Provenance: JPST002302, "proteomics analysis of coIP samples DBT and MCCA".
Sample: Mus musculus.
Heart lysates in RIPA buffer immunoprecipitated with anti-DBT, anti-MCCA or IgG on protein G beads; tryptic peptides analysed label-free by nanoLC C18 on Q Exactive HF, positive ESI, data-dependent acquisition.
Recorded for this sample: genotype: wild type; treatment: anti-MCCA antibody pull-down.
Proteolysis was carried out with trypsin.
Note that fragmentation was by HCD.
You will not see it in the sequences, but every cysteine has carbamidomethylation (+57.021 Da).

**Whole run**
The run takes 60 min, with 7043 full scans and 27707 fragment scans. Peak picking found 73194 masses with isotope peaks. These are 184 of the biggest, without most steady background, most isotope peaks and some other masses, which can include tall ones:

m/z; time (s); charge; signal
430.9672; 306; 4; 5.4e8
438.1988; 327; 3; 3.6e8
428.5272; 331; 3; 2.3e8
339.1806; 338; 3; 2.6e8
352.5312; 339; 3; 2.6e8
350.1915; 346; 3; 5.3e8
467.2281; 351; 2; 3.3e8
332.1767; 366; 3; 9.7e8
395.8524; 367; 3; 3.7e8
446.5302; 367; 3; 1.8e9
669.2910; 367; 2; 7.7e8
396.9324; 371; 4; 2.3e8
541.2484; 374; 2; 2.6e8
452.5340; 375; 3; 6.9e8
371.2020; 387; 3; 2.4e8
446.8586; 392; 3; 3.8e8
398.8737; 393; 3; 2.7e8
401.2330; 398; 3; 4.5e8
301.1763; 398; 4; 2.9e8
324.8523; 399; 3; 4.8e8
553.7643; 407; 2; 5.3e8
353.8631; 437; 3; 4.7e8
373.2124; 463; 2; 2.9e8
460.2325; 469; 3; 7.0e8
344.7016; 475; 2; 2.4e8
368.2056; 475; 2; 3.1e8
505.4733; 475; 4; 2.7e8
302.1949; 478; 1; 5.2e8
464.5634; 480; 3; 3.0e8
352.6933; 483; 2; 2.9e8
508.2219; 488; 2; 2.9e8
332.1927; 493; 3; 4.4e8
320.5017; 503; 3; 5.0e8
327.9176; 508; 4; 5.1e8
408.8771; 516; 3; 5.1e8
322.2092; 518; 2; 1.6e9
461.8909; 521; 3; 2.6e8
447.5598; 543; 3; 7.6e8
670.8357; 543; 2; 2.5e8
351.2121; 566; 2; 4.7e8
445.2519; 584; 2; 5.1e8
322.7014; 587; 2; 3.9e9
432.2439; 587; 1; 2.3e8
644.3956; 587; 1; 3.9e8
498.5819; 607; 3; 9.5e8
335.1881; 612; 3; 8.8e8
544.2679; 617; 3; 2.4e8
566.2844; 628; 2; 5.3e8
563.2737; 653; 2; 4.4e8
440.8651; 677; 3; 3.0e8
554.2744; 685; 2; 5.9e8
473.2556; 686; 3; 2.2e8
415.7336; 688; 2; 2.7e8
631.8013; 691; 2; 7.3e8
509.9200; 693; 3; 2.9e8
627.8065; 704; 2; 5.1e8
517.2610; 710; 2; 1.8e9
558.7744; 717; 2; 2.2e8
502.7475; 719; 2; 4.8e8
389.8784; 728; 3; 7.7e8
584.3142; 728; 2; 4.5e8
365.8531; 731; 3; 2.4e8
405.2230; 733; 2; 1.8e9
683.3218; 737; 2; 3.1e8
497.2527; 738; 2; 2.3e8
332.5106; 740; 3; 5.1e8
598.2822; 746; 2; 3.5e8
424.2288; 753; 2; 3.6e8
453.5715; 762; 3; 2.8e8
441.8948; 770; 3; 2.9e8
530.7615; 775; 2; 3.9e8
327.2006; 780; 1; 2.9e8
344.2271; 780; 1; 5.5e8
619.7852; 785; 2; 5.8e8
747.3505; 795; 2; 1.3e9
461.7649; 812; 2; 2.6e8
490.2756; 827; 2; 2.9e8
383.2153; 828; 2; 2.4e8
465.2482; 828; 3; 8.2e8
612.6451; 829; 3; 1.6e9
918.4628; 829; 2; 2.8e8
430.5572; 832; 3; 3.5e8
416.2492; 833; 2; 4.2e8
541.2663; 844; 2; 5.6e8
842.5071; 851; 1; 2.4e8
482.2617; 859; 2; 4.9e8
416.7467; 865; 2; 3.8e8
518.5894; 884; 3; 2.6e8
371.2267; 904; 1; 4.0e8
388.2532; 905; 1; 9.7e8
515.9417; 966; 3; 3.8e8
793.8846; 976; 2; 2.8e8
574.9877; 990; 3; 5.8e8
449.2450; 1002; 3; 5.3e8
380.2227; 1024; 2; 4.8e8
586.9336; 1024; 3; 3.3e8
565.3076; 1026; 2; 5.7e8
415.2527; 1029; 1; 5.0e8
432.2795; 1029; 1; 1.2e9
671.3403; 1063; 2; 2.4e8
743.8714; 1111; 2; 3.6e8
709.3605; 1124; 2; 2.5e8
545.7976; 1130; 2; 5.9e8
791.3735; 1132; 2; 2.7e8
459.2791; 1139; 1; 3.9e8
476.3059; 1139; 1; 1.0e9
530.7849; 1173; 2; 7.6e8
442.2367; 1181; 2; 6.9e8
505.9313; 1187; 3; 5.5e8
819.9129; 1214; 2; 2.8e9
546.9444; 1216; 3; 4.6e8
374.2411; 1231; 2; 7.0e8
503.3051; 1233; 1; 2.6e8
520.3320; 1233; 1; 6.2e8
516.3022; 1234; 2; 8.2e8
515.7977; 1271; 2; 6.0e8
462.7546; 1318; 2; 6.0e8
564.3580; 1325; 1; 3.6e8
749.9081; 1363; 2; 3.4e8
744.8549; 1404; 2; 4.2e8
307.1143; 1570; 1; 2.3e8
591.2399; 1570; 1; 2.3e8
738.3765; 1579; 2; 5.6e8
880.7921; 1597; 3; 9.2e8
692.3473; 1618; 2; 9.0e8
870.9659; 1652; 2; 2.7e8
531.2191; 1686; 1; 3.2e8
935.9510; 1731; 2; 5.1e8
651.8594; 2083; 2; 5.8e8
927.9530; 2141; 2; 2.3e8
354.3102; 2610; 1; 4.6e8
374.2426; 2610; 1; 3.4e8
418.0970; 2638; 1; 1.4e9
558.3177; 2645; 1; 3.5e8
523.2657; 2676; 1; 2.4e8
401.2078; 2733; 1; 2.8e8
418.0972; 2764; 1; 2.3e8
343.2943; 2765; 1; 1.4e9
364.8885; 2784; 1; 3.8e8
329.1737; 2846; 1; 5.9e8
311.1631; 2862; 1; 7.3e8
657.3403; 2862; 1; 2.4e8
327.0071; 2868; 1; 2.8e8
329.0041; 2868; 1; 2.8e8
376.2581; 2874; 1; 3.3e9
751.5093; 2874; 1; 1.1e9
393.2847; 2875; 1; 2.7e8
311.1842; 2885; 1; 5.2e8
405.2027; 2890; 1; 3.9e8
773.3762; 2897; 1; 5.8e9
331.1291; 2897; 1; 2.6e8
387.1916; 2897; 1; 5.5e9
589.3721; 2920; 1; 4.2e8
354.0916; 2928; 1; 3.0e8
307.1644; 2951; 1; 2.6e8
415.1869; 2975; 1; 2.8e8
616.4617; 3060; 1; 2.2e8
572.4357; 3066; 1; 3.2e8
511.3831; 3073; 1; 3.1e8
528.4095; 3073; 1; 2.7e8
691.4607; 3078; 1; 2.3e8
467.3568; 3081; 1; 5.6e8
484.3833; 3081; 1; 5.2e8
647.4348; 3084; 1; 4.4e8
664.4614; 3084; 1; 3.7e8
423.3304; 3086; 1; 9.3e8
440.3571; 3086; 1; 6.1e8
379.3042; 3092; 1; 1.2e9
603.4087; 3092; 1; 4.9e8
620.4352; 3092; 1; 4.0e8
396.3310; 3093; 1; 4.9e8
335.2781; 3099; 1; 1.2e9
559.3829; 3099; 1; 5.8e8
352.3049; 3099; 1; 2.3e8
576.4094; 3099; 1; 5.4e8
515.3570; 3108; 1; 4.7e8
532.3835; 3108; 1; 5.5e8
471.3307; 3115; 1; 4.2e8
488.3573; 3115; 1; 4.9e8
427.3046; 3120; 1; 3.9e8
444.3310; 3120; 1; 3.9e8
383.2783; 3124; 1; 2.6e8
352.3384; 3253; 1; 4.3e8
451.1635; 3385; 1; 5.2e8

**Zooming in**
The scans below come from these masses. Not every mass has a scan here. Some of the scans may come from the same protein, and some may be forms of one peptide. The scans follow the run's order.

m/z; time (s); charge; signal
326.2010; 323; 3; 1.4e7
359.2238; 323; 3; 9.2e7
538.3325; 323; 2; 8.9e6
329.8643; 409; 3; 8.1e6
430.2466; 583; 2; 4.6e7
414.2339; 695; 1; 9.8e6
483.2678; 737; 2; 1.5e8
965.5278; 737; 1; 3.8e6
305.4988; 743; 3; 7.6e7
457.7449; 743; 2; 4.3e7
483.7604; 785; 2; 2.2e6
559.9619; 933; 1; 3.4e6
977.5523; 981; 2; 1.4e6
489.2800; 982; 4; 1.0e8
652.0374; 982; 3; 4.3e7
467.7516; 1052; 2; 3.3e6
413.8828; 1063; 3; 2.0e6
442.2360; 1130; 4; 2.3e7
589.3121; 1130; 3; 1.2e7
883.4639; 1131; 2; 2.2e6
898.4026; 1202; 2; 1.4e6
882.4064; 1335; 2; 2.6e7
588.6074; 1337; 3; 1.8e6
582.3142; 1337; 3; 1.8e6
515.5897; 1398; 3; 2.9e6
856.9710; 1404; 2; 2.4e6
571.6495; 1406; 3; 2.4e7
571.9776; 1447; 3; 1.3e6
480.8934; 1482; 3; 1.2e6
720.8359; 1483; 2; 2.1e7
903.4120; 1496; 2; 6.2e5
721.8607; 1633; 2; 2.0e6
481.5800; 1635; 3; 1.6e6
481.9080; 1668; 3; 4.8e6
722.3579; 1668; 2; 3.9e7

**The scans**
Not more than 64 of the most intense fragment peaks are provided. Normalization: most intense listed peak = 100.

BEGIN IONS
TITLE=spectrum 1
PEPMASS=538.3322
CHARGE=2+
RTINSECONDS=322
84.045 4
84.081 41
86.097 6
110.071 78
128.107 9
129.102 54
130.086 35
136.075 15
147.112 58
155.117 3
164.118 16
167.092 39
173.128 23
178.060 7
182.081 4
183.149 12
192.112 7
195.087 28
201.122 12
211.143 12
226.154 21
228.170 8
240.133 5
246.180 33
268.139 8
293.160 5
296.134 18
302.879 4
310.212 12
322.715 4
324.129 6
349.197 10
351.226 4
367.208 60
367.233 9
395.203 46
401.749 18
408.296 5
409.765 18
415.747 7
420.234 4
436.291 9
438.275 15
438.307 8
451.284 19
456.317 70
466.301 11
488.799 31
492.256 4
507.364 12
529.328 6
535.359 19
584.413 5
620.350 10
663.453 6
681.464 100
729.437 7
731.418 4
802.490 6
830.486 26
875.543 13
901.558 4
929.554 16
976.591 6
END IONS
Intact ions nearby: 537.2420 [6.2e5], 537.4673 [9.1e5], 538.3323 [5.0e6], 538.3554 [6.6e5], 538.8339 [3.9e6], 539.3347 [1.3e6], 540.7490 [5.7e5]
What each peak is:
  147.112 y1 +K
  246.180 y2 +V
  456.317 y4 +PI
  584.413 y5 +K
  681.464 y6 +P
  409.765 y7^2 +H
  875.543 y8 +G
  438.275 y8^2
  976.591 y9 +T
  488.799 y9^2
  201.122 b2 +VT
  395.203 b4 +GH
  492.256 b5 +P
  620.350 b6 +K
  830.486 b8 +PI
  415.747 b8^2
  929.554 b9 +V
  129.102 y1-H2O
  130.086 y1-NH3
  228.170 y2-H2O
  438.307 y4-H2O
  240.133 b3-H2O
  173.128 a2
  367.208 a4
  802.490 a8
  901.558 a9
  529.328 parent-H2O^2
  167.092 int. GH-CO
  183.149 int. PI-CO
  195.087 int. GH
  211.143 int. PI
  226.154 int. PK
  296.134 int. TGH
  310.212 int. PIV
  420.234 int. GHPK
  436.291 int. PKPI
  535.359 int. PKPIV
  84.081 immonium K-NH3
  86.097 immonium L/I
  110.071 immonium H
Call: VTGHPKPIVK (prob. 0.99)

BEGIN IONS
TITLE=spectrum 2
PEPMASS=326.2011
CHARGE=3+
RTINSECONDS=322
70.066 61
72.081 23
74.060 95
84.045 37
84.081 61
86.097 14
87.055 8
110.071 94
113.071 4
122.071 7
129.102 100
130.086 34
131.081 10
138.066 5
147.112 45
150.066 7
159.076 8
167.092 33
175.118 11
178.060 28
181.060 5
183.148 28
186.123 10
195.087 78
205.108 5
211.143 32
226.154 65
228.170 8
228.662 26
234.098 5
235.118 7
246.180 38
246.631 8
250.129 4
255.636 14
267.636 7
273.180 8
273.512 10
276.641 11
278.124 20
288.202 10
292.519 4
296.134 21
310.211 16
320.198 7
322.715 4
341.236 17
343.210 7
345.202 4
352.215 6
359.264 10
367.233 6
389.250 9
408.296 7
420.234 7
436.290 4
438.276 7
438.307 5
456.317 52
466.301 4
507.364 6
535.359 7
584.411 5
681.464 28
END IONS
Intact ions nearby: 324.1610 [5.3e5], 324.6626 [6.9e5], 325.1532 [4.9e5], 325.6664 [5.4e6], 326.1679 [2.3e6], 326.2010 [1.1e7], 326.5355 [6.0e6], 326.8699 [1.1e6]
Relative to scan 1, this peptide measures about 99.07 Da lighter. The two peak together, so the shorter may have broken off the longer in the ion source. Recurring here: that scan's y1, y2, y4, y5, y6 and y8^2. Moved by the same mass: that scan's b4 to 296.134 (b3 here).
What each peak is:
  147.112 y1 +K
  74.060 y1^2
  246.180 y2 +V
  359.264 y3 +I
  456.317 y4 +P
  228.662 y4^2
  584.411 y5 +K
  681.464 y6 +P
  341.236 y6^2
  273.512 y7^3 +H
  438.276 y8^2 +G
  292.519 y8^3
  159.076 b2 +TG
  296.134 b3 +H
  129.102 y1-H2O
  130.086 y1-NH3
  228.170 y2-H2O
  438.307 y4-H2O
  278.124 b3-H2O
  131.081 a2
  320.198 parent-H2O^3
  167.092 int. GH-CO
  183.148 int. PI-CO
  195.087 int. GH
  211.143 int. PI
  226.154 int. PK
  235.118 int. HP
  310.211 int. PIV
  420.234 int. GHPK
  436.290 int. PKPI
  535.359 int. PKPIV
  70.066 immonium P
  72.081 immonium V
  84.081 immonium K-NH3
  86.097 immonium L/I
  110.071 immonium H
Call: TGHPKPIVK (prob. 0.99)

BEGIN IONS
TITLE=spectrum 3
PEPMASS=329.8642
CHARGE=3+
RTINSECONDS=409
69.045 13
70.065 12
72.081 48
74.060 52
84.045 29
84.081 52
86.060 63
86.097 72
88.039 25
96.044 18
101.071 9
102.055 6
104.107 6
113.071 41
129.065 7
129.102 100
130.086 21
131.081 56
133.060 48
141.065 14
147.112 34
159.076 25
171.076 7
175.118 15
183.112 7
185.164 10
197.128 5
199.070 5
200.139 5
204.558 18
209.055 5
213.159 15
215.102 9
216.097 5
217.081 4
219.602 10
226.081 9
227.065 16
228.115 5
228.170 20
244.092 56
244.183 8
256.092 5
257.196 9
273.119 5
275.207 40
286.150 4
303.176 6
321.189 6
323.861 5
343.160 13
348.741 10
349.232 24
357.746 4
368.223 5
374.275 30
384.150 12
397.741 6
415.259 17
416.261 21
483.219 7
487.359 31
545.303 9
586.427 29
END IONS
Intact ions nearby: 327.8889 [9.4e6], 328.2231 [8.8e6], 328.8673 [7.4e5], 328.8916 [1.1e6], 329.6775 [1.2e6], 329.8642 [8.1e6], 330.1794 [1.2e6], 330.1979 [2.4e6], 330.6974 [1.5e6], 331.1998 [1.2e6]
What each peak is:
  147.112 y1 +K
  74.060 y1^2
  275.207 y2 +K
  374.275 y3 +V
  487.359 y4 +L
  244.183 y4^2
  586.427 y5 +V
  357.746 y6^2 +Q
  415.259 y7^2 +D
  159.076 b2 +GT
  129.102 y1-H2O
  130.086 y1-NH3
  257.196 y2-H2O
  349.232 y6-NH3^2
  141.065 b2-H2O
  256.092 b3-H2O
  384.150 b4-H2O
  483.219 b5-H2O
  131.081 a2
  323.861 parent-H2O^3
  185.164 int. VL-CO
  199.070 int. TD-H2O
  213.159 int. VL
  216.097 int. DQ-CO
  217.081 int. TD
  228.170 int. VK
  244.092 int. DQ
  343.160 int. DQV
  72.081 immonium V
  84.045 immonium Q-NH3
  84.081 immonium K-NH3
  86.097 immonium L/I
  88.039 immonium D
  101.071 immonium Q
Call: GTDQVLVKK (prob. 0.99)

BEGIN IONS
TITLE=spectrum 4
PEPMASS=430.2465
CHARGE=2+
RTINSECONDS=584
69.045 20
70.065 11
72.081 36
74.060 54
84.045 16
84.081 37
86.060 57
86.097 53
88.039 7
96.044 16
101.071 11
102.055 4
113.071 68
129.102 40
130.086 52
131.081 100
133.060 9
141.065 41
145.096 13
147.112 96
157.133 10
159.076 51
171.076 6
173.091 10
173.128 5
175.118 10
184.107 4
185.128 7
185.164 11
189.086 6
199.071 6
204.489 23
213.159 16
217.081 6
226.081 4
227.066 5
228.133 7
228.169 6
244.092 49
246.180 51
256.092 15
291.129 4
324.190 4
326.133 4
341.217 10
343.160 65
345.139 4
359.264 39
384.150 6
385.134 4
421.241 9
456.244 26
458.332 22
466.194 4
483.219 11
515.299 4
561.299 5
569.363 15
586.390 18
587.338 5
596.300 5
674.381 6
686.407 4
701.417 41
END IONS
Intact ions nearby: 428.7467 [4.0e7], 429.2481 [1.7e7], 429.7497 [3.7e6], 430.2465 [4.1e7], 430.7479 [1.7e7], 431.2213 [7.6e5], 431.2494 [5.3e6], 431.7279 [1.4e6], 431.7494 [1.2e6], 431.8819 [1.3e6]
Against scan 3, this peptide measures about 128.09 Da lighter. The peaks in common include scan 3's b2 and y1. Moved by the same mass: scan 3's y3 to 246.180 (y2 here), y4 to 359.264 (y3 here), y5 to 458.332 (y4 here).
What each peak is:
  147.112 y1 +K
  246.180 y2 +V
  359.264 y3 +L
  458.332 y4 +V
  586.390 y5 +Q
  701.417 y6 +D
  159.076 b2 +GT
  129.102 y1-H2O
  130.086 y1-NH3
  228.169 y2-H2O
  569.363 y5-NH3
  141.065 b2-H2O
  256.092 b3-H2O
  384.150 b4-H2O
  385.134 b4-NH3
  483.219 b5-H2O
  596.300 b6-H2O
  131.081 a2
  421.241 parent-H2O^2
  185.164 int. VL-CO
  189.086 int. TD-CO
  199.071 int. TD-H2O
  213.159 int. VL
  217.081 int. TD
  228.133 int. QV
  244.092 int. DQ
  341.217 int. QVL
  343.160 int. DQV
  345.139 int. TDQ
  456.244 int. DQVL
  72.081 immonium V
  74.060 immonium T
  84.045 immonium Q-NH3
  84.081 immonium K-NH3
  86.097 immonium L/I
  88.039 immonium D
  101.071 immonium Q
Call: GTDQVLVK (prob. 0.99)

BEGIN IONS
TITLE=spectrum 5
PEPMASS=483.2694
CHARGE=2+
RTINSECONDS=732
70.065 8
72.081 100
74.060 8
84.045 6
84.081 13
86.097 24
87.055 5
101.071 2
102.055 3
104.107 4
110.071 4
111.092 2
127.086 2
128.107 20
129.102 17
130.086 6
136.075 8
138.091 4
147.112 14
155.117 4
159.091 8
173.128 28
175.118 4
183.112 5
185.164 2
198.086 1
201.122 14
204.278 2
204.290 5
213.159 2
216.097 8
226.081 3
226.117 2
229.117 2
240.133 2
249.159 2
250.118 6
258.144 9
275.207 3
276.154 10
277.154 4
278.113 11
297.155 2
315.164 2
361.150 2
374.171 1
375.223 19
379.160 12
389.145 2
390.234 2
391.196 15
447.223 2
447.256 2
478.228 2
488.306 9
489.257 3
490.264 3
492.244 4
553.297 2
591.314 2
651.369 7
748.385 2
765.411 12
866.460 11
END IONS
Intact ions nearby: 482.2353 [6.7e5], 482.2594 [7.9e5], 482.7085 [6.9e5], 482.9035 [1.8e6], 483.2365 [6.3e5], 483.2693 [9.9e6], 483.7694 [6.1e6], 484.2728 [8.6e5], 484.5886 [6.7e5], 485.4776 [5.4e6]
What each peak is:
  147.112 y1 +K
  276.154 y2 +E
  375.223 y3 +V
  488.306 y4 +I
  651.369 y5 +Y
  765.411 y6 +N
  866.460 y7 +T
  201.122 b2 +VT
  315.164 b3 +N
  478.228 b4 +Y
  591.314 b5 +I
  129.102 y1-H2O
  130.086 y1-NH3
  258.144 y2-H2O
  748.385 y6-NH3
  183.112 b2-H2O
  297.155 b3-H2O
  173.128 a2
  185.164 int. IV-CO
  198.086 int. TN-H2O
  213.159 int. IV
  216.097 int. TN
  229.117 int. VE
  249.159 int. YI-CO
  250.118 int. NY-CO
  277.154 int. YI
  278.113 int. NY
  361.150 int. TNY-H2O
  379.160 int. TNY
  391.196 int. NYI
  490.264 int. NYIV
  492.244 int. TNYI
  72.081 immonium V
  74.060 immonium T
  84.045 immonium E-H2O
  84.081 immonium K-NH3
  86.097 immonium L/I
  87.055 immonium N
  102.055 immonium E
  136.075 immonium Y
Call: VTNYIVEK (prob. 0.99)

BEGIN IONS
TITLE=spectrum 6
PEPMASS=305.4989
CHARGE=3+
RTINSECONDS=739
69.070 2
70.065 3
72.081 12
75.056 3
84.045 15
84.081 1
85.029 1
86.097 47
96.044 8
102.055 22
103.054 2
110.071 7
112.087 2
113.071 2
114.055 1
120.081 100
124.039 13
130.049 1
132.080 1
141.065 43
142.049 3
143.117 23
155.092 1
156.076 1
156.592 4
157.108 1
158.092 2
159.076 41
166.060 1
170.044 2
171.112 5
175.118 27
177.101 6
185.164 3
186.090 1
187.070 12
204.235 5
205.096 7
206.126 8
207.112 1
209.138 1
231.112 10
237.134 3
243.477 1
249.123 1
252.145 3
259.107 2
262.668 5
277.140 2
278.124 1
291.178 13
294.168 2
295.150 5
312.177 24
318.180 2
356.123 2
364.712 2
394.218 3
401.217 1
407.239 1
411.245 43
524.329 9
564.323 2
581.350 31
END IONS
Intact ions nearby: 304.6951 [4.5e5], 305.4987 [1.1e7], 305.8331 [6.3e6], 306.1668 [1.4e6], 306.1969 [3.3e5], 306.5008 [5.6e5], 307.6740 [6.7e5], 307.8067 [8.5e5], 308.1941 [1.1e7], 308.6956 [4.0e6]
What each peak is:
  175.118 y1 +R
  312.177 y2 +H
  156.592 y2^2
  411.245 y3 +V
  206.126 y3^2
  524.329 y4 +I
  262.668 y4^2
  581.350 y5 +G
  291.178 y5^2
  364.712 y6^2 +F
  243.477 y6^3
  187.070 b2 +GE
  157.108 y1-H2O
  158.092 y1-NH3
  294.168 y2-H2O
  295.150 y2-NH3
  394.218 y3-NH3
  564.323 y5-NH3
  159.076 a2
  143.117 int. GI-CO
  171.112 int. GI
  177.101 int. FG-CO
  205.096 int. FG
  209.138 int. VH-CO
  237.134 int. VH
  318.180 int. FGI
  407.239 int. GIVH
  72.081 immonium V
  84.045 immonium E-H2O
  86.097 immonium L/I
  102.055 immonium E
  110.071 immonium H
  112.087 immonium R-NH3
  120.081 immonium F
Call: GEFGIVHR (prob. 0.99)

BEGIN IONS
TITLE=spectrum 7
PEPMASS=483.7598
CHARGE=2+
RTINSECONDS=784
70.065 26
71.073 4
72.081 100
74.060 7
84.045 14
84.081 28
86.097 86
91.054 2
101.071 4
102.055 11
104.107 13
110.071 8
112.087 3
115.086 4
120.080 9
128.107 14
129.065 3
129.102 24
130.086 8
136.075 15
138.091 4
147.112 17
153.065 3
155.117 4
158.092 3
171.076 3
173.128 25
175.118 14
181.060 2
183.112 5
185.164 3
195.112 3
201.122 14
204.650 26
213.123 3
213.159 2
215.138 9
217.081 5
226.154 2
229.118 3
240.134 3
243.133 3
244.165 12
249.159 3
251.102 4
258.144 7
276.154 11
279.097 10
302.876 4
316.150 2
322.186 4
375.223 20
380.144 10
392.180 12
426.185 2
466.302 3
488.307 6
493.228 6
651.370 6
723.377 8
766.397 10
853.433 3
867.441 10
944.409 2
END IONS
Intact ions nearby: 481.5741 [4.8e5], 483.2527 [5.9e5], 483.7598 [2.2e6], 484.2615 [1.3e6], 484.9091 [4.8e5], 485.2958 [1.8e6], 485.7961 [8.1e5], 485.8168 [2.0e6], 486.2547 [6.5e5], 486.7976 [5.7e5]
Compared with scan 5, the neutral mass is about 0.98 Da heavier. The peaks in common include scan 5's b2, y1, y2, y3, y4 and y5. Shifted by that mass: scan 5's b3 to 316.150, y6 to 766.397, y7 to 867.441.
What each peak is:
  147.112 y1 +K
  276.154 y2 +E
  375.223 y3 +V
  488.307 y4 +I
  651.370 y5 +Y
  766.397 y6 +N[Deamidated]
  867.441 y7 +T
  201.122 b2 +VT
  316.150 b3 +N[Deamidated]
  129.102 y1-H2O
  130.086 y1-NH3
  258.144 y2-H2O
  183.112 b2-H2O
  173.128 a2
  185.164 int. IV-CO
  213.159 int. IV
  217.081 int. TN[Deamidated]
  229.118 int. VE
  251.102 int. N[Deamidated]Y-CO
  279.097 int. N[Deamidated]Y
  380.144 int. TN[Deamidated]Y
  392.180 int. N[Deamidated]YI
  493.228 int. TN[Deamidated]YI
  72.081 immonium V
  74.060 immonium T
  84.045 immonium E-H2O
  84.081 immonium K-NH3
  86.097 immonium L/I
  102.055 immonium E
  136.075 immonium Y
Call: VTN[Deamidated]YIVEK (prob. 0.99)

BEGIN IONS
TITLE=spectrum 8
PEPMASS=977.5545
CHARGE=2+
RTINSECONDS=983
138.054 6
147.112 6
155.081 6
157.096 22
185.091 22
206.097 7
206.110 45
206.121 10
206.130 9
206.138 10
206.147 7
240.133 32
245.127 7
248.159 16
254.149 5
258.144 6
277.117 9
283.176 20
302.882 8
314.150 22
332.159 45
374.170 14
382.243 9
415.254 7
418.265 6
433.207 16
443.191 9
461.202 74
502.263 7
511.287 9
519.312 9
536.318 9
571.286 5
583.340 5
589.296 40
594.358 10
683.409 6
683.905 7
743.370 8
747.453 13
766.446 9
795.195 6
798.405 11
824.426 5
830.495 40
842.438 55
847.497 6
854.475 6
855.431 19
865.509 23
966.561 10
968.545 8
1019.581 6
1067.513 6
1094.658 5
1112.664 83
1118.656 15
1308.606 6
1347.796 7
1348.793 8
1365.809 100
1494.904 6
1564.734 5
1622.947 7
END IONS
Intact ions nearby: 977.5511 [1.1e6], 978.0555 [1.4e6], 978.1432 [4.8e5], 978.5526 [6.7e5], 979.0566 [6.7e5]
What each peak is:
  147.112 y1 +K
  248.159 y2 +T
  418.265 y4 +AV
  519.312 y5 +T
  830.495 y8 +PTI
  1112.664 y11 +PGK
  1365.809 y14 +PGV
  683.409 y14^2
  747.453 y15^2 +K
  1622.947 y16 +E
  185.091 b2 +SP
  332.159 b3 +F
  461.202 b4 +E
  589.296 b5 +K
  743.370 b7 +PG
  842.438 b8 +V
  1094.658 y11-H2O
  1347.796 y14-H2O
  314.150 b3-H2O
  443.191 b4-H2O
  571.286 b5-H2O
  824.426 b8-H2O
  157.096 a2
  433.207 a4
  968.545 parent-H2O^2
  155.081 int. PG
  240.133 int. EK-H2O
  245.127 int. PF
  254.149 int. PGV
  258.144 int. EK
  277.117 int. FE
  283.176 int. KPG
  374.170 int. PFE
  382.243 int. KPGV
  502.263 int. PFEK
  536.318 int. PGVPGK
  583.340 int. PTITAV
  594.358 int. PGKPTI
  683.905 y14^2 iso1
  1348.793 y14-H2O iso1
Call: SPFEKPGVPGKPTITAVTK (prob. 0.99)

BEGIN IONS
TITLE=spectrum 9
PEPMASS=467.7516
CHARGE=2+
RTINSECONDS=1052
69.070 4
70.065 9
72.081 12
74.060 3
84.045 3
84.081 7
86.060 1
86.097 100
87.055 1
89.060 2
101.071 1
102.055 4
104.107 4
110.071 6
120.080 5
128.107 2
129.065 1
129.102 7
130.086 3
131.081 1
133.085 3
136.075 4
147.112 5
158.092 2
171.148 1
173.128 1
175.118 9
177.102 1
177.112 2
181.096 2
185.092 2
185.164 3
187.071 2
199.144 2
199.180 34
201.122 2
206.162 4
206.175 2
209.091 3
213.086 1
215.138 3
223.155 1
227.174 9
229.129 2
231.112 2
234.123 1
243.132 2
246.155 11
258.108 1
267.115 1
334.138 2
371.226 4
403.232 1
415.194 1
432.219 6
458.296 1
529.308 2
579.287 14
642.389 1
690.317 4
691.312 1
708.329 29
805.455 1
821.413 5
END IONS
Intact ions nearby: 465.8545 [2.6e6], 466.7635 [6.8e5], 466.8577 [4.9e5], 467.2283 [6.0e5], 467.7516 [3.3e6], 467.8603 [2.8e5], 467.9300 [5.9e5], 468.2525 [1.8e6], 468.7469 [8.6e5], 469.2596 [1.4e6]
What each peak is:
  175.118 y1 +R
  246.155 y2 +A
  432.219 y4 +GQ[Deamidated]
  579.287 y5 +F
  708.329 y6 +E
  821.413 y7 +I
  227.174 b2 +II
  158.092 y1-NH3
  229.129 y2-NH3
  415.194 y4-NH3
  690.317 y6-H2O
  199.180 a2
  187.071 int. GQ[Deamidated]
  215.138 int. IE-CO
  243.132 int. IE
  258.108 int. GQ[Deamidated]A
  334.138 int. EFG
  84.045 immonium E-H2O
  86.097 immonium L/I
  102.055 immonium E
  120.080 immonium F
Call: IIEFGQ[Deamidated]AR (prob. 0.98)

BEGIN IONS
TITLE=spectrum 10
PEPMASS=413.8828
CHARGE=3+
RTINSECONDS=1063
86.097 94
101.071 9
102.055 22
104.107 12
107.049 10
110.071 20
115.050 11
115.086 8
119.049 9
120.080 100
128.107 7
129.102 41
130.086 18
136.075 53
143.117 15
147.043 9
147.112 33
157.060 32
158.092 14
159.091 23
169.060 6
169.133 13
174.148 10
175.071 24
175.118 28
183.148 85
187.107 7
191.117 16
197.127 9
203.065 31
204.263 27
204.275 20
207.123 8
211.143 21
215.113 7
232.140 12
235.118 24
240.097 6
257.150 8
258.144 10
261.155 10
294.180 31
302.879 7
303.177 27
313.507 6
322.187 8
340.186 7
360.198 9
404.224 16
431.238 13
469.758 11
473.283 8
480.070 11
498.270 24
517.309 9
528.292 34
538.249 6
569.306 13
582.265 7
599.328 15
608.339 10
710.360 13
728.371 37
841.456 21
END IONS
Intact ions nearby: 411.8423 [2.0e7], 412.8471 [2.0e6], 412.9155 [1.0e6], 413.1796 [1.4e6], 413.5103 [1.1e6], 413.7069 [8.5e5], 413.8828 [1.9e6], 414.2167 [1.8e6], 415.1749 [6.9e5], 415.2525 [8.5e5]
What each peak is:
  147.112 y1 +K
  294.180 y2 +F
  431.238 y3 +H
  528.292 y4 +P
  599.328 y5 +A
  728.371 y6 +Q[Deamidated]
  841.456 y7 +I
  469.758 y8^2 +P
  313.507 y8^3
  203.065 b2 +SD
  129.102 y1-H2O
  130.086 y1-NH3
  175.071 a2
  340.186 int. PIQ[Deamidated]
  86.097 immonium L/I
  110.071 immonium H
  120.080 immonium F
Call: SDVPIQ[Deamidated]APHFK (prob. 0.99)

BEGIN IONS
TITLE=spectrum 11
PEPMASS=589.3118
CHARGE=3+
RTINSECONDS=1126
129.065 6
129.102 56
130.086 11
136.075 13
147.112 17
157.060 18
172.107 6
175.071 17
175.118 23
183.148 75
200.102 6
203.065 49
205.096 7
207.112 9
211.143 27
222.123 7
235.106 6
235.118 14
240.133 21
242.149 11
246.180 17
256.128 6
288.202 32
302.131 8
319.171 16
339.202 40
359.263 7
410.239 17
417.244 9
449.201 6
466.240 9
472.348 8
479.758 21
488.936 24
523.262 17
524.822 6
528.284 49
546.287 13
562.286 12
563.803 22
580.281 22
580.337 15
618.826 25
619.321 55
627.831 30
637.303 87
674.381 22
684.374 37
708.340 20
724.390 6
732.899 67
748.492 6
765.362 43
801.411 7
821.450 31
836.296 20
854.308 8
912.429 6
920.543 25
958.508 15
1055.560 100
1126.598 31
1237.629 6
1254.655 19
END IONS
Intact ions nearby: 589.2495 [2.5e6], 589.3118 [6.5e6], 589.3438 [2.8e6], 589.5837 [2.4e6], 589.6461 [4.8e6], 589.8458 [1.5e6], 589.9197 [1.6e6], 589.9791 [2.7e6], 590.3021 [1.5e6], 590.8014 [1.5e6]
Relative to scan 10, this peptide measures about 526.29 Da heavier. Recurring here: scan 10's b2. Moved by the same mass, divided by the ion's charge: that scan's y6 to 1254.655 (y10 here), y8^2 to 732.899 (y12^2 here), y8^3 to 488.936 (y12^3 here).
What each peak is:
  175.118 y1 +R
  288.202 y2 +L
  417.244 y3 +E
  546.287 y4 +E
  674.381 y5 +K
  821.450 y6 +F
  958.508 y7 +H
  479.758 y7^2
  1055.560 y8 +P
  528.284 y8^2
  1126.598 y9 +A
  563.803 y9^2
  1254.655 y10 +Q
  627.831 y10^2
  684.374 y11^2 +I
  732.899 y12^2 +P
  488.936 y12^3
  203.065 b2 +SD
  302.131 b3 +V
  1237.629 y10-NH3
  618.826 y10-H2O^2
  619.321 y10-NH3^2
  724.390 y12-NH3^2
  175.071 a2
  172.107 int. QA-CO
  183.148 int. PI-CO
  200.102 int. QA
  211.143 int. PI
  235.118 int. PH
  242.149 int. IQ
  339.202 int. PIQ
  410.239 int. PIQA
Call: SDVPIQAPHFKEELR (prob. 0.99)
Probable second peptide in the scan: FSSCGGGGGSFGAGGGFGSR/3 at m/z 589.25, with b2 235.106, y3 319.171, y4 466.240, y5 523.262, y6 580.281, y7 637.303, y8 708.340, y9 765.362, b10 854.308, y10 912.429

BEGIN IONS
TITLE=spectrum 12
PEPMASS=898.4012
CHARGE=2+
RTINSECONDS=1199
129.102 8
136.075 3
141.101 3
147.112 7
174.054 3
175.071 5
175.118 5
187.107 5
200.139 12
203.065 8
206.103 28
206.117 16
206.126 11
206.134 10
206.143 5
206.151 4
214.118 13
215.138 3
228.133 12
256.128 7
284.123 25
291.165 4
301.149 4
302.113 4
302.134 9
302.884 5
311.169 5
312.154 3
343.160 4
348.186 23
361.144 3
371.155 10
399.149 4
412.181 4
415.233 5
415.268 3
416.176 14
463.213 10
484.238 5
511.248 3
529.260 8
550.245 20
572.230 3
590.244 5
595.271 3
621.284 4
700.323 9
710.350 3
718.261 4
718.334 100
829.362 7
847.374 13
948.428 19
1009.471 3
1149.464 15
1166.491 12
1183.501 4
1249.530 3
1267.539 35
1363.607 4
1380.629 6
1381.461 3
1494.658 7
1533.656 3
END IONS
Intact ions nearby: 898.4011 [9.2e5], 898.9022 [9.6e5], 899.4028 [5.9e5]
What each peak is:
  147.112 y1 +K
  291.165 y3 +GS
  348.186 y4 +G
  463.213 y5 +D
  550.245 y6 +S
  621.284 y7 +A
  718.334 y8 +P
  847.374 y9 +E
  948.428 y10 +T
  1166.491 y11 +W[Dioxidation]
  1267.539 y12 +T
  1380.629 y13 +L
  1494.658 y14 +N
  203.065 b2 +DS
  302.134 b3 +V
  416.176 b4 +N
  529.260 b5 +L
  129.102 y1-H2O
  700.323 y8-H2O
  829.362 y9-H2O
  1149.464 y11-NH3
  1249.530 y12-H2O
  1363.607 y13-NH3
  284.123 b3-H2O
  399.149 b4-NH3
  511.248 b5-H2O
  175.071 a2
  187.107 int. SV
  200.139 int. NL-CO
  214.118 int. VN
  215.138 int. LT
  228.133 int. NL
  256.128 int. PAS
  301.149 int. SVN
  371.155 int. PASD
Call: DSVNLTW[Dioxidation]TEPASDGGSK (prob. 0.90)

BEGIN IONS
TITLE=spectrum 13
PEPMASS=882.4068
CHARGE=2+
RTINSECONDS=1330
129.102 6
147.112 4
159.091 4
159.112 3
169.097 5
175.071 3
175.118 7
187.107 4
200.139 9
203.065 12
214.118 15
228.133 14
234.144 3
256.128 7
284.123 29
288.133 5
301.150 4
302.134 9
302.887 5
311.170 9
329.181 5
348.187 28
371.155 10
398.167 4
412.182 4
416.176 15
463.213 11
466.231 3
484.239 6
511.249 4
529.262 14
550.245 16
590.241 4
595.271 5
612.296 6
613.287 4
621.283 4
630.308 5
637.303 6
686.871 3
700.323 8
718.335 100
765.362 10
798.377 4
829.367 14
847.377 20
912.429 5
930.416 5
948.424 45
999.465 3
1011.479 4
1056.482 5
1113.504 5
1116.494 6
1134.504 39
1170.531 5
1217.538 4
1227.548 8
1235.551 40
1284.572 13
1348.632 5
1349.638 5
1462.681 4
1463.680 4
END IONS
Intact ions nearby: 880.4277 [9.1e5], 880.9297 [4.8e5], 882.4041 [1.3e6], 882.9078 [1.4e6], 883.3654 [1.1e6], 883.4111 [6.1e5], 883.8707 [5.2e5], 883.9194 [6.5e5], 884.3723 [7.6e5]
Compared with scan 12, the neutral mass is about 31.99 Da lighter. The peaks in common include scan 12's y1, y4, y5, y6, y7, y8, y9 and y10. Moved by the same mass: scan 12's y11 to 1134.504, y12 to 1235.551, y13 to 1348.632, y14 to 1462.681.
What each peak is:
  147.112 y1 +K
  234.144 y2 +S
  348.187 y4 +GG
  463.213 y5 +D
  550.245 y6 +S
  621.283 y7 +A
  718.335 y8 +P
  847.377 y9 +E
  948.424 y10 +T
  1134.504 y11 +W
  1235.551 y12 +T
  1348.632 y13 +L
  1462.681 y14 +N
  203.065 b2 +DS
  302.134 b3 +V
  416.176 b4 +N
  529.262 b5 +L
  630.308 b6 +T
  129.102 y1-H2O
  700.323 y8-H2O
  829.367 y9-H2O
  930.416 y10-H2O
  1116.494 y11-H2O
  1217.538 y12-H2O
  284.123 b3-H2O
  398.167 b4-H2O
  511.249 b5-H2O
  612.296 b6-H2O
  613.287 b6-NH3
  798.377 b7-H2O
  1284.572 b12-NH3
  175.071 a2
  159.112 int. SV-CO
  169.097 int. PA
  187.107 int. SV
  200.139 int. NL-CO
  214.118 int. VN
  228.133 int. NL
  256.128 int. PAS
  288.133 int. TW
  301.150 int. SVN
  311.170 int. NLT-H2O
  329.181 int. NLT
  371.155 int. PASD
  159.091 immonium W
  1349.638 y13 iso1
  1463.680 y14 iso1
Call: DSVNLTWTEPASDGGSK (prob. 0.99)

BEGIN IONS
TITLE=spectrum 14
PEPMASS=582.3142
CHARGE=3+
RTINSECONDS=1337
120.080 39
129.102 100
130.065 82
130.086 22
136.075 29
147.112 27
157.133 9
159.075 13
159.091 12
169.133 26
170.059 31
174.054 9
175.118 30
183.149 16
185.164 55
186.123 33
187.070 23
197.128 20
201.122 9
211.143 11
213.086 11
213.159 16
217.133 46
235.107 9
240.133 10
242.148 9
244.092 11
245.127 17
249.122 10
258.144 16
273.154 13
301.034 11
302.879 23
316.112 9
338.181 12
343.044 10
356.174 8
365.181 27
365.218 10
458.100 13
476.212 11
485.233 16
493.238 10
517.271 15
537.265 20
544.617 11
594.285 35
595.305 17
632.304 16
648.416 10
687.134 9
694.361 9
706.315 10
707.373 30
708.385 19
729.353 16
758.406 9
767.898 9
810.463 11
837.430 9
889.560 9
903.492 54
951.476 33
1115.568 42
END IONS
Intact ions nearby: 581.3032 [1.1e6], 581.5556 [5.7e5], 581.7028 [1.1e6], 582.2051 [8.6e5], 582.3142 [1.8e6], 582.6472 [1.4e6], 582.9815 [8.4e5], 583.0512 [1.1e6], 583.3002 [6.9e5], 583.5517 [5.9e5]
What each peak is:
  147.112 y1 +K
  493.238 y3 +W[Dioxidation]Q
  594.285 y4 +T
  707.373 y5 +I
  903.492 y7 +PV
  1115.568 y9 +PD
  694.361 y12^2 +SGK
  767.898 y13^2 +F
  544.617 y14^3 +P
  211.143 b2 +IP
  129.102 y1-H2O
  130.086 y1-NH3
  258.144 y2-NH3
  476.212 y3-NH3
  183.149 a2
  273.154 int. SGK
  517.271 int. PFSGK
  120.080 immonium F
  159.091 immonium W
Call: IPFSGKPDPVITW[Dioxidation]QK (prob. 0.90)

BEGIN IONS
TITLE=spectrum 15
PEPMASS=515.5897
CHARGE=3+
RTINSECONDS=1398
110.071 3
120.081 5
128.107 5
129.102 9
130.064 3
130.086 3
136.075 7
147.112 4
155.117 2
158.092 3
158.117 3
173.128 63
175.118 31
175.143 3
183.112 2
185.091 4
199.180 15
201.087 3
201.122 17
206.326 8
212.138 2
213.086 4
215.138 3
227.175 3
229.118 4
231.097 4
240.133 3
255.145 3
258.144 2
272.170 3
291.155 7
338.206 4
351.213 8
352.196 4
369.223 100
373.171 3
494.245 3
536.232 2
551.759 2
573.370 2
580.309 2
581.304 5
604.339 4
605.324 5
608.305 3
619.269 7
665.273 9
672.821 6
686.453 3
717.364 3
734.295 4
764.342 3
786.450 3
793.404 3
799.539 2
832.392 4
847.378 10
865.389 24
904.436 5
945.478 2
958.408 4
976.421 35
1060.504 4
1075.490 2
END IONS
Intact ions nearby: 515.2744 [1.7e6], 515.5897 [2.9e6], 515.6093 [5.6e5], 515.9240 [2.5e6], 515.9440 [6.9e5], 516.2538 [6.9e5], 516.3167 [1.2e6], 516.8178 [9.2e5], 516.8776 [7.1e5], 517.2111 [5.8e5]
What each peak is:
  175.118 y1 +R
  272.170 y2 +P
  369.223 y3 +P
  581.304 y5 +PD
  291.155 y5^2
  494.245 y9^2
  551.759 y10^2 +D
  608.305 y11^2 +L
  672.821 y12^2 +E
  201.122 b2 +TV
  865.389 b8
  158.092 y1-NH3
  255.145 y2-NH3
  351.213 y3-H2O
  352.196 y3-NH3
  183.112 b2-H2O
  847.378 b8-H2O
  173.128 a2
  185.091 int. PD-CO
  213.086 int. PD
  229.118 int. VE
Call: TVELDVADVPDPPR with a sodium ion in place of a proton (+21.982 Da) (unlocalised) (prob. 0.90)

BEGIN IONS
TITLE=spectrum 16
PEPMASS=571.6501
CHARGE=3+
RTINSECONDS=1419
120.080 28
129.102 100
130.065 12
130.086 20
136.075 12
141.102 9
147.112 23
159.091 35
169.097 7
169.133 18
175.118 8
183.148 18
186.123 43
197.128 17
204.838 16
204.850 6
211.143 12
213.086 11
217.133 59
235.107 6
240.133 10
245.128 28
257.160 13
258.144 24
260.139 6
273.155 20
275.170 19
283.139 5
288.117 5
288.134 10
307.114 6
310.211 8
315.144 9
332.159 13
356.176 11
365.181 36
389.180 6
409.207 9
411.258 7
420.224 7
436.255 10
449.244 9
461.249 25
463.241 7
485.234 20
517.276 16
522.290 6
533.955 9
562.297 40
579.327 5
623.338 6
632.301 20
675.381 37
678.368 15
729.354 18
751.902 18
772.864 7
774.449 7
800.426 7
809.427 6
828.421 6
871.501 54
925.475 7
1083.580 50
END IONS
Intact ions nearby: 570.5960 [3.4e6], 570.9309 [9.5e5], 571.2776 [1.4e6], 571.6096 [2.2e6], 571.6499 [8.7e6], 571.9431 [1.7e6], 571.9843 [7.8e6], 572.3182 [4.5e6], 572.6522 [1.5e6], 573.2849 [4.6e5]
Relative to scan 14, this peptide measures about 31.99 Da lighter. Recurring here: that scan's b2 and y1. Shifted by that mass: scan 14's y3 to 461.249, y4 to 562.297, y5 to 675.381, y7 to 871.501, y9 to 1083.580.
What each peak is:
  147.112 y1 +K
  275.170 y2 +Q
  461.249 y3 +W
  562.297 y4 +T
  675.381 y5 +I
  774.449 y6 +V
  871.501 y7 +P
  436.255 y7^2
  1083.580 y9 +PD
  678.368 y12^2 +SGK
  751.902 y13^2 +F
  800.426 y14^2 +P
  533.955 y14^3
  211.143 b2 +IP
  129.102 y1-H2O
  130.086 y1-NH3
  257.160 y2-H2O
  258.144 y2-NH3
  183.148 a2
  273.155 int. SGK
  310.211 int. PVI
  332.159 int. PFS
  389.180 int. PFSG
  409.207 int. PDPV
  411.258 int. PVIT
  420.224 int. FSGK
  517.276 int. PFSGK
  522.290 int. PDPVI
  623.338 int. PDPVIT
  120.080 immonium F
  159.091 immonium W
Call: IPFSGKPDPVITWQK (prob. 0.99)

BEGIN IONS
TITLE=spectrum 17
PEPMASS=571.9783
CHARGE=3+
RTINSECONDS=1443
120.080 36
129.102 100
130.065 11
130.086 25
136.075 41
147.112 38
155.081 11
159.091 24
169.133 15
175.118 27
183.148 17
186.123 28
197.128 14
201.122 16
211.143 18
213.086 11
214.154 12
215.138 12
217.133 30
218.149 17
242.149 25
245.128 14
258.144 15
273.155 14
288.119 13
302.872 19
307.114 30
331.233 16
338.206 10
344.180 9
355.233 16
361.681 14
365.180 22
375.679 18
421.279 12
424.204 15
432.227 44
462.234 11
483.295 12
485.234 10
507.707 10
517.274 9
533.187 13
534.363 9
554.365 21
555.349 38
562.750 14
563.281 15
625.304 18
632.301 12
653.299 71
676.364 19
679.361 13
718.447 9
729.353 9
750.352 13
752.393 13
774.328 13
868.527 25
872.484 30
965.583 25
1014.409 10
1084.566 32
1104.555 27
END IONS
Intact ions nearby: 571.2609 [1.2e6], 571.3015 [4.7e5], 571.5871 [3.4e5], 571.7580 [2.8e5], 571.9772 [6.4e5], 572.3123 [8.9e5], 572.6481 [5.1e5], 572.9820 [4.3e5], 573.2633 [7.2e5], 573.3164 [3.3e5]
Compared with scan 16, this peptide measures about 0.98 Da heavier. The peaks in common include scan 16's b2 and y1. Shifted by that mass: scan 16's y3 to 462.234, y4 to 563.281, y5 to 676.364, y7 to 872.484, y9 to 1084.566.
What each peak is:
  147.112 y1 +K
  462.234 y3 +WQ[Deamidated]
  563.281 y4 +T
  676.364 y5 +I
  872.484 y7 +PV
  1084.566 y9 +PD
  752.393 y13^2
  211.143 b2 +IP
  129.102 y1-H2O
  130.086 y1-NH3
  258.144 y2-H2O
  183.148 a2
  273.155 int. SGK
  517.274 int. PFSGK
  120.080 immonium F
  159.091 immonium W
Call: IPFSGKPDPVITWQ[Deamidated]K (prob. 0.98)

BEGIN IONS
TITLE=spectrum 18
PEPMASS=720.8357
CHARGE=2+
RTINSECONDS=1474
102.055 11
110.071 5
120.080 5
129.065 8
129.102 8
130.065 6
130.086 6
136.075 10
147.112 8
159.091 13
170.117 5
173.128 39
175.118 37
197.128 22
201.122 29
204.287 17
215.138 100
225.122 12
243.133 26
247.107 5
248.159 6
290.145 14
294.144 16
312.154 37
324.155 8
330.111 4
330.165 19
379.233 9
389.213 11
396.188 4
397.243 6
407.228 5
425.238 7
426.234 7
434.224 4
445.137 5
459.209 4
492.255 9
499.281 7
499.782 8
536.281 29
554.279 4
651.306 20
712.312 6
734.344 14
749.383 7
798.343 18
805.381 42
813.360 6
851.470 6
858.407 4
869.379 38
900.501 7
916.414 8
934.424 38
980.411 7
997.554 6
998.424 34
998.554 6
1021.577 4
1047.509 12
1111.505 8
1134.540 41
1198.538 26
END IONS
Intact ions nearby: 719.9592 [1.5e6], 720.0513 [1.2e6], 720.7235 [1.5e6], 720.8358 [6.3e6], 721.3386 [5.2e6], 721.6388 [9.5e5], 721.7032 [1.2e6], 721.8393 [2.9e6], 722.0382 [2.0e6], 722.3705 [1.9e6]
What each peak is:
  175.118 y1 +R
  290.145 y2 +D
  389.213 y3 +V
  536.281 y4 +F
  651.306 y5 +D
  798.343 y6 +M[Oxidation]
  869.379 y7 +A
  998.424 y8 +E
  1111.505 y9 +L
  1198.538 y10 +S
  243.133 b2 +EI
  330.165 b3 +S
  734.344 y6-CH4SO
  805.381 y7-CH4SO
  934.424 y8-CH4SO
  980.411 y8-H2O
  1047.509 y9-CH4SO
  1134.540 y10-CH4SO
  225.122 b2-H2O
  312.154 b3-H2O
  425.238 b4-H2O
  554.279 b5-H2O
  102.055 a1
  215.138 a2
  173.128 int. IS-CO
  201.122 int. IS
  120.080 immonium F
Call: EISLEAM[Oxidation]DFVDR (prob. 0.99)

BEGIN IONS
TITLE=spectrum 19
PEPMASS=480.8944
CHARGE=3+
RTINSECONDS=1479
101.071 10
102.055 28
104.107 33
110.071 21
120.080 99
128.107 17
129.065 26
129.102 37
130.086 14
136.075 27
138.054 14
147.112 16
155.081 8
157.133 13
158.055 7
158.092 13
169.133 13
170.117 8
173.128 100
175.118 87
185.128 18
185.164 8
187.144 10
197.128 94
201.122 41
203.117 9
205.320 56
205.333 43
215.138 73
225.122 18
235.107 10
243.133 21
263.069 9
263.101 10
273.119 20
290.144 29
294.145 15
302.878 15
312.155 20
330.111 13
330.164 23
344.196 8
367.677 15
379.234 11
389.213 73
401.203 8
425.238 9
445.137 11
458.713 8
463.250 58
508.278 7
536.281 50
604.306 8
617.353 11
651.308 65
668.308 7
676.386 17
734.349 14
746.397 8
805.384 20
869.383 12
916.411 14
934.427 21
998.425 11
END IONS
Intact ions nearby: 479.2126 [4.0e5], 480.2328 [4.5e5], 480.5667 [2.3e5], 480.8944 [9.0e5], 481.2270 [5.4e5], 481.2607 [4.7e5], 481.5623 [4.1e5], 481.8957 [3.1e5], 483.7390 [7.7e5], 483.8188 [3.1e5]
Same neutral mass as scan 18, in a different charge state and at about the same time. Shared peaks include that scan's b3, y1, y2, y3, y4, y5, y7 and y8.
What each peak is:
  175.118 y1 +R
  290.144 y2 +D
  389.213 y3 +V
  536.281 y4 +F
  651.308 y5 +D
  869.383 y7 +AM[Oxidation]
  998.425 y8 +E
  243.133 b2 +EI
  330.164 b3 +S
  158.092 y1-NH3
  273.119 y2-NH3
  734.349 y6-CH4SO
  805.384 y7-CH4SO
  934.427 y8-CH4SO
  225.122 b2-H2O
  312.155 b3-H2O
  425.238 b4-H2O
  102.055 a1
  215.138 a2
  173.128 int. IS-CO
  201.122 int. IS
  235.107 int. DF-CO
  263.069 int. M[Oxidation]D
  263.101 int. DF
  401.203 int. SLEA
  120.080 immonium F
Call: EISLEAM[Oxidation]DFVDR (prob. 0.99)

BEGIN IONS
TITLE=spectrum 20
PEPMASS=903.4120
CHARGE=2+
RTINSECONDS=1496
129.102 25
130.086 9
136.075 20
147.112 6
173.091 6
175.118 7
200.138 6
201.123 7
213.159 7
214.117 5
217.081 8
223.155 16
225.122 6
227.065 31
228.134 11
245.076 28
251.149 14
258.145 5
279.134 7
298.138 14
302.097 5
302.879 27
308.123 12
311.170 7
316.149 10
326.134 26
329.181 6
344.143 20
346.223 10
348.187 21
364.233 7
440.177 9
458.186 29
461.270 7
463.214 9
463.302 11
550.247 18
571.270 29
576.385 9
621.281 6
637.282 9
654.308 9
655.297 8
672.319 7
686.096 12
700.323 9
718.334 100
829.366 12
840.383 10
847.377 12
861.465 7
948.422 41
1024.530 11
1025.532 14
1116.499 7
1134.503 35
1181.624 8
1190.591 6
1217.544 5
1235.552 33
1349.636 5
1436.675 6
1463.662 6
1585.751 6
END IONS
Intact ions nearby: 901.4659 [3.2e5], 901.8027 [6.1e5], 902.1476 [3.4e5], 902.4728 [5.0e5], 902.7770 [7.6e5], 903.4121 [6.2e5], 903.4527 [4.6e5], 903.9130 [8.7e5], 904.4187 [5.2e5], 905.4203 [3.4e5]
Against scan 13, this peptide measures about 42.01 Da heavier. Shared peaks include scan 13's y5, y6, y7, y8, y9, y10, y11 and y12. Shifted by that mass: that scan's b2 to 245.076, b3 to 344.143, b4 to 458.186, b5 to 571.270, b6 to 672.319.
What each peak is:
  147.112 y1 +K
  348.187 y4 +GGS
  463.214 y5 +D
  550.247 y6 +S
  621.281 y7 +A
  718.334 y8 +P
  847.377 y9 +E
  948.422 y10 +T
  1134.503 y11 +W
  1235.552 y12 +T
  245.076 b2 +[Acetyl]-DS
  344.143 b3 +V
  458.186 b4 +N
  571.270 b5 +L
  672.319 b6 +T
  129.102 y1-H2O
  130.086 y1-NH3
  700.323 y8-H2O
  829.366 y9-H2O
  1116.499 y11-H2O
  1217.544 y12-H2O
  227.065 b2-H2O
  326.134 b3-H2O
  440.177 b4-H2O
  654.308 b6-H2O
  655.297 b6-NH3
  840.383 b7-H2O
  217.081 a2
  316.149 a3
  200.138 int. NL-CO
  214.117 int. VN
  228.134 int. NL
  298.138 int. EPA
  311.170 int. NLT-H2O
  329.181 int. NLT
Call: [Acetyl]-DSVNLTWTEPASDGGSK (prob. 0.85)

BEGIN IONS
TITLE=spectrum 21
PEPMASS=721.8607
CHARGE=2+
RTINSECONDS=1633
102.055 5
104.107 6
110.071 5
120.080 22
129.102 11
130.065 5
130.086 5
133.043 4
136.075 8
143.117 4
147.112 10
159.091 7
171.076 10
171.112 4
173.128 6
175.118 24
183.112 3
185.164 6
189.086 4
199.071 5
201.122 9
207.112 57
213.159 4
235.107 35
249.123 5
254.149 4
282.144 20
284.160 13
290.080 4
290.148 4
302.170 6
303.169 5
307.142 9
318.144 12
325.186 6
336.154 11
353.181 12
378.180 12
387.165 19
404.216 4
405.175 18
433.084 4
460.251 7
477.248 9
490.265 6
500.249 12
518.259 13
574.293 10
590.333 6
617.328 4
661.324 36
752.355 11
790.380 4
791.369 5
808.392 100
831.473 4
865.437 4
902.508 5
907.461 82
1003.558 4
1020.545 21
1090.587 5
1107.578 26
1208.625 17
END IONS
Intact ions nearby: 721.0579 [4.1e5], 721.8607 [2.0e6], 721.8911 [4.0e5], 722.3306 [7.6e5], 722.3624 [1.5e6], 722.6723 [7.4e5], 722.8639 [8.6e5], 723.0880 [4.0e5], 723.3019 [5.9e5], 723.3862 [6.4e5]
What each peak is:
  175.118 y1 +R
  460.251 y4 +GVE
  574.293 y5 +N
  661.324 y6 +S
  808.392 y7 +F
  907.461 y8 +V
  1020.545 y9 +L
  1107.578 y10 +S
  1208.625 y11 +T
  235.107 b2 +SF
  336.154 b3 +T
  790.380 y7-H2O
  791.369 y7-NH3
  318.144 b3-H2O
  405.175 b4-H2O
  518.259 b5-H2O
  617.328 b6-H2O
  207.112 a2
  171.076 int. TS-H2O
  173.128 int. SL-CO
  183.112 int. SL-H2O
  185.164 int. LV-CO
  189.086 int. TS
  201.122 int. SL
  213.159 int. LV
  249.123 int. FT
  284.160 int. TSL-H2O
  302.170 int. TSL
  102.055 immonium E
  120.080 immonium F
Call: SFTSLVFSNGVER (prob. 0.90)

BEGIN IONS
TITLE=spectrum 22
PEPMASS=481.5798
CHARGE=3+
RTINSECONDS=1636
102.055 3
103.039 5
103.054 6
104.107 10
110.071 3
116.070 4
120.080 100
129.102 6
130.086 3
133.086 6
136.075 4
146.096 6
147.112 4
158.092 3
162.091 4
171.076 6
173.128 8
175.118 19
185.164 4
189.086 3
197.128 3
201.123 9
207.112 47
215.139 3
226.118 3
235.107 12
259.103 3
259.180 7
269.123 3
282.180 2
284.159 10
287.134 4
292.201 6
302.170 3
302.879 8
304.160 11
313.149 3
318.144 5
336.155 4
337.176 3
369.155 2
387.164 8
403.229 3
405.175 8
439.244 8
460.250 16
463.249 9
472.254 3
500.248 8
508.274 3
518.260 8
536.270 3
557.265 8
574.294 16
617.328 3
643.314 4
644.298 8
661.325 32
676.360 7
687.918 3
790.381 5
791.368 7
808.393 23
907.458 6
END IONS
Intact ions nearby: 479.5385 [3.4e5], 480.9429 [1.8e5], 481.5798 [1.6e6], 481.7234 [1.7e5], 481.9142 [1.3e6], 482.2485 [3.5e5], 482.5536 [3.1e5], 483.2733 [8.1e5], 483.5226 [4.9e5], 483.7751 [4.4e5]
The same neutral mass as scan 21, at another charge and at about the same time. The peaks in common include that scan's b2, b3, y1, y4, y5, y6, y7 and y8.
What each peak is:
  175.118 y1 +R
  304.160 y2 +E
  403.229 y3 +V
  460.250 y4 +G
  574.294 y5 +N
  661.325 y6 +S
  808.393 y7 +F
  907.458 y8 +V
  235.107 b2 +SF
  336.155 b3 +T
  536.270 b5 +SL
  158.092 y1-NH3
  287.134 y2-NH3
  557.265 y5-NH3
  643.314 y6-H2O
  644.298 y6-NH3
  790.381 y7-H2O
  791.368 y7-NH3
  318.144 b3-H2O
  405.175 b4-H2O
  518.260 b5-H2O
  617.328 b6-H2O
  207.112 a2
  508.274 a5
  171.076 int. TS-H2O
  173.128 int. SL-CO
  189.086 int. TS
  201.123 int. SL
  259.103 int. SNG
  284.159 int. TSL-H2O
  302.170 int. TSL
  102.055 immonium E
  120.080 immonium F
Call: SFTSLVFSNGVER (prob. 0.99)

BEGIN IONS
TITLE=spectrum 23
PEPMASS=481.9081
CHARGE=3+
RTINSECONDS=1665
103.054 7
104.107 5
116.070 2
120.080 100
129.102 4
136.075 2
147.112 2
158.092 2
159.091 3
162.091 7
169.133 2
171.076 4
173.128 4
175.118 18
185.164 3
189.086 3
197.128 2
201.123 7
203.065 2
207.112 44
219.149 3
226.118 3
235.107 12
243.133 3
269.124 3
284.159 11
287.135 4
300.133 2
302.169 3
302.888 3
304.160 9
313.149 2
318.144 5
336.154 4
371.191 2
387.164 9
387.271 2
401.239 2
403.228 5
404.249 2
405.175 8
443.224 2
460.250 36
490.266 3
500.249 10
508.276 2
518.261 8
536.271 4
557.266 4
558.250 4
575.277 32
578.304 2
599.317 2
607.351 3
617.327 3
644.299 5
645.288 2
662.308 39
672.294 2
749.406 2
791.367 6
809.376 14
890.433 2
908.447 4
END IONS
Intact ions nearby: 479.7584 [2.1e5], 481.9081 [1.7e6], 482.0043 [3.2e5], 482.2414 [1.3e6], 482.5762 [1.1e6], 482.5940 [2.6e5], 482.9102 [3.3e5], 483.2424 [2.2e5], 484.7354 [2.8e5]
Compared with scan 22, this peptide measures about 0.98 Da heavier. The peaks in common include scan 22's b2, b3, b5, y1, y2, y3 and y4. Moved by the same mass: that scan's y5 to 575.277, y6 to 662.308, y7 to 809.376, y8 to 908.447.
What each peak is:
  175.118 y1 +R
  304.160 y2 +E
  403.228 y3 +V
  460.250 y4 +G
  575.277 y5 +N[Deamidated]
  662.308 y6 +S
  809.376 y7 +F
  908.447 y8 +V
  235.107 b2 +SF
  336.154 b3 +T
  536.271 b5 +SL
  158.092 y1-NH3
  287.135 y2-NH3
  443.224 y4-NH3
  557.266 y5-H2O
  558.250 y5-NH3
  644.299 y6-H2O
  645.288 y6-NH3
  791.367 y7-H2O
  890.433 y8-H2O
  318.144 b3-H2O
  405.175 b4-H2O
  518.261 b5-H2O
  617.327 b6-H2O
  207.112 a2
  508.276 a5
  171.076 int. TS-H2O
  173.128 int. SL-CO
  189.086 int. TS
  201.123 int. SL
  203.065 int. SN[Deamidated]
  284.159 int. TSL-H2O
  302.169 int. TSL
  401.239 int. TSLV
  120.080 immonium F
Call: SFTSLVFSN[Deamidated]GVER (prob. 0.99)

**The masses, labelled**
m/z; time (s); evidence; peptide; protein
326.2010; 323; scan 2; TGHPKPIVK; Ttn
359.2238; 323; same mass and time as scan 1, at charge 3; VTGHPKPIVK; Ttn
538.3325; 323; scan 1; VTGHPKPIVK; Ttn
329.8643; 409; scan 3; GTDQVLVKK; Ttn
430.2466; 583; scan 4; GTDQVLVK; Ttn
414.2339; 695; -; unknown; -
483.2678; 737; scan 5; VTNYIVEK; Ttn
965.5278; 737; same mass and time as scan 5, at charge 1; VTNYIVEK; Ttn
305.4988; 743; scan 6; GEFGIVHR; Ttn
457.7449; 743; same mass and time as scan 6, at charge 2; GEFGIVHR; Ttn
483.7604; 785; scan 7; VTN[Deamidated]YIVEK; Ttn
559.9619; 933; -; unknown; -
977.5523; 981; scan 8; SPFEKPGVPGKPTITAVTK; Ttn
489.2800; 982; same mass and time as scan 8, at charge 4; SPFEKPGVPGKPTITAVTK; Ttn
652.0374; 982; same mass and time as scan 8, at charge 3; SPFEKPGVPGKPTITAVTK; Ttn
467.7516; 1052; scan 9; IIEFGQ[Deamidated]AR; Ttn
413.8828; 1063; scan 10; SDVPIQ[Deamidated]APHFK; Ttn
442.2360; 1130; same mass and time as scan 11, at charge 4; SDVPIQAPHFKEELR; Ttn
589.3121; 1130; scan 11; SDVPIQAPHFKEELR; Ttn
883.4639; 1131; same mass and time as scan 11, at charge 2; SDVPIQAPHFKEELR; Ttn
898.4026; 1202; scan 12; DSVNLTW[Dioxidation]TEPASDGGSK; Ttn
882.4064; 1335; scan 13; DSVNLTWTEPASDGGSK; Ttn
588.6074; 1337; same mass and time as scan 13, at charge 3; DSVNLTWTEPASDGGSK; Ttn
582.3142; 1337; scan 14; IPFSGKPDPVITW[Dioxidation]QK; Ttn
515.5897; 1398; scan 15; TVELDVADVPDPPR and a sodium ion in place of a proton (+21.982 Da), position not fixed by the fragments; Ttn
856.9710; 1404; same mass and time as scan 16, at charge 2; IPFSGKPDPVITWQK; Ttn
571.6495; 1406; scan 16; IPFSGKPDPVITWQK; Ttn
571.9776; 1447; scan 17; IPFSGKPDPVITWQ[Deamidated]K; Ttn
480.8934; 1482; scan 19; EISLEAM[Oxidation]DFVDR; Ttn
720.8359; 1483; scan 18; EISLEAM[Oxidation]DFVDR; Ttn
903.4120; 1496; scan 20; [Acetyl]-DSVNLTWTEPASDGGSK; Ttn
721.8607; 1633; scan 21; SFTSLVFSNGVER; Ttn
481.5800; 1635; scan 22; SFTSLVFSNGVER; Ttn
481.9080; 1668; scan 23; SFTSLVFSN[Deamidated]GVER; Ttn
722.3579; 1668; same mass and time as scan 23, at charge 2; SFTSLVFSN[Deamidated]GVER; Ttn

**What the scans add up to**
- Scans 1, 2, 3, 4, 5, 6, 7, 8, 9, 10, 11, 12, 13, 14, 15, 16, 17, 18, 19, 20, 21, 22 and 23: 15 peptides of Titin (Ttn, A2ASS6). These scans cover residues 32609-32627, 32710-32724, 32740-32749, 32838-32852, 32870-32882, 32902-32915, 32925-32949, 33049-33056, 33075-33083, 33178-33185 and 33262-33273 of its 35213 residues.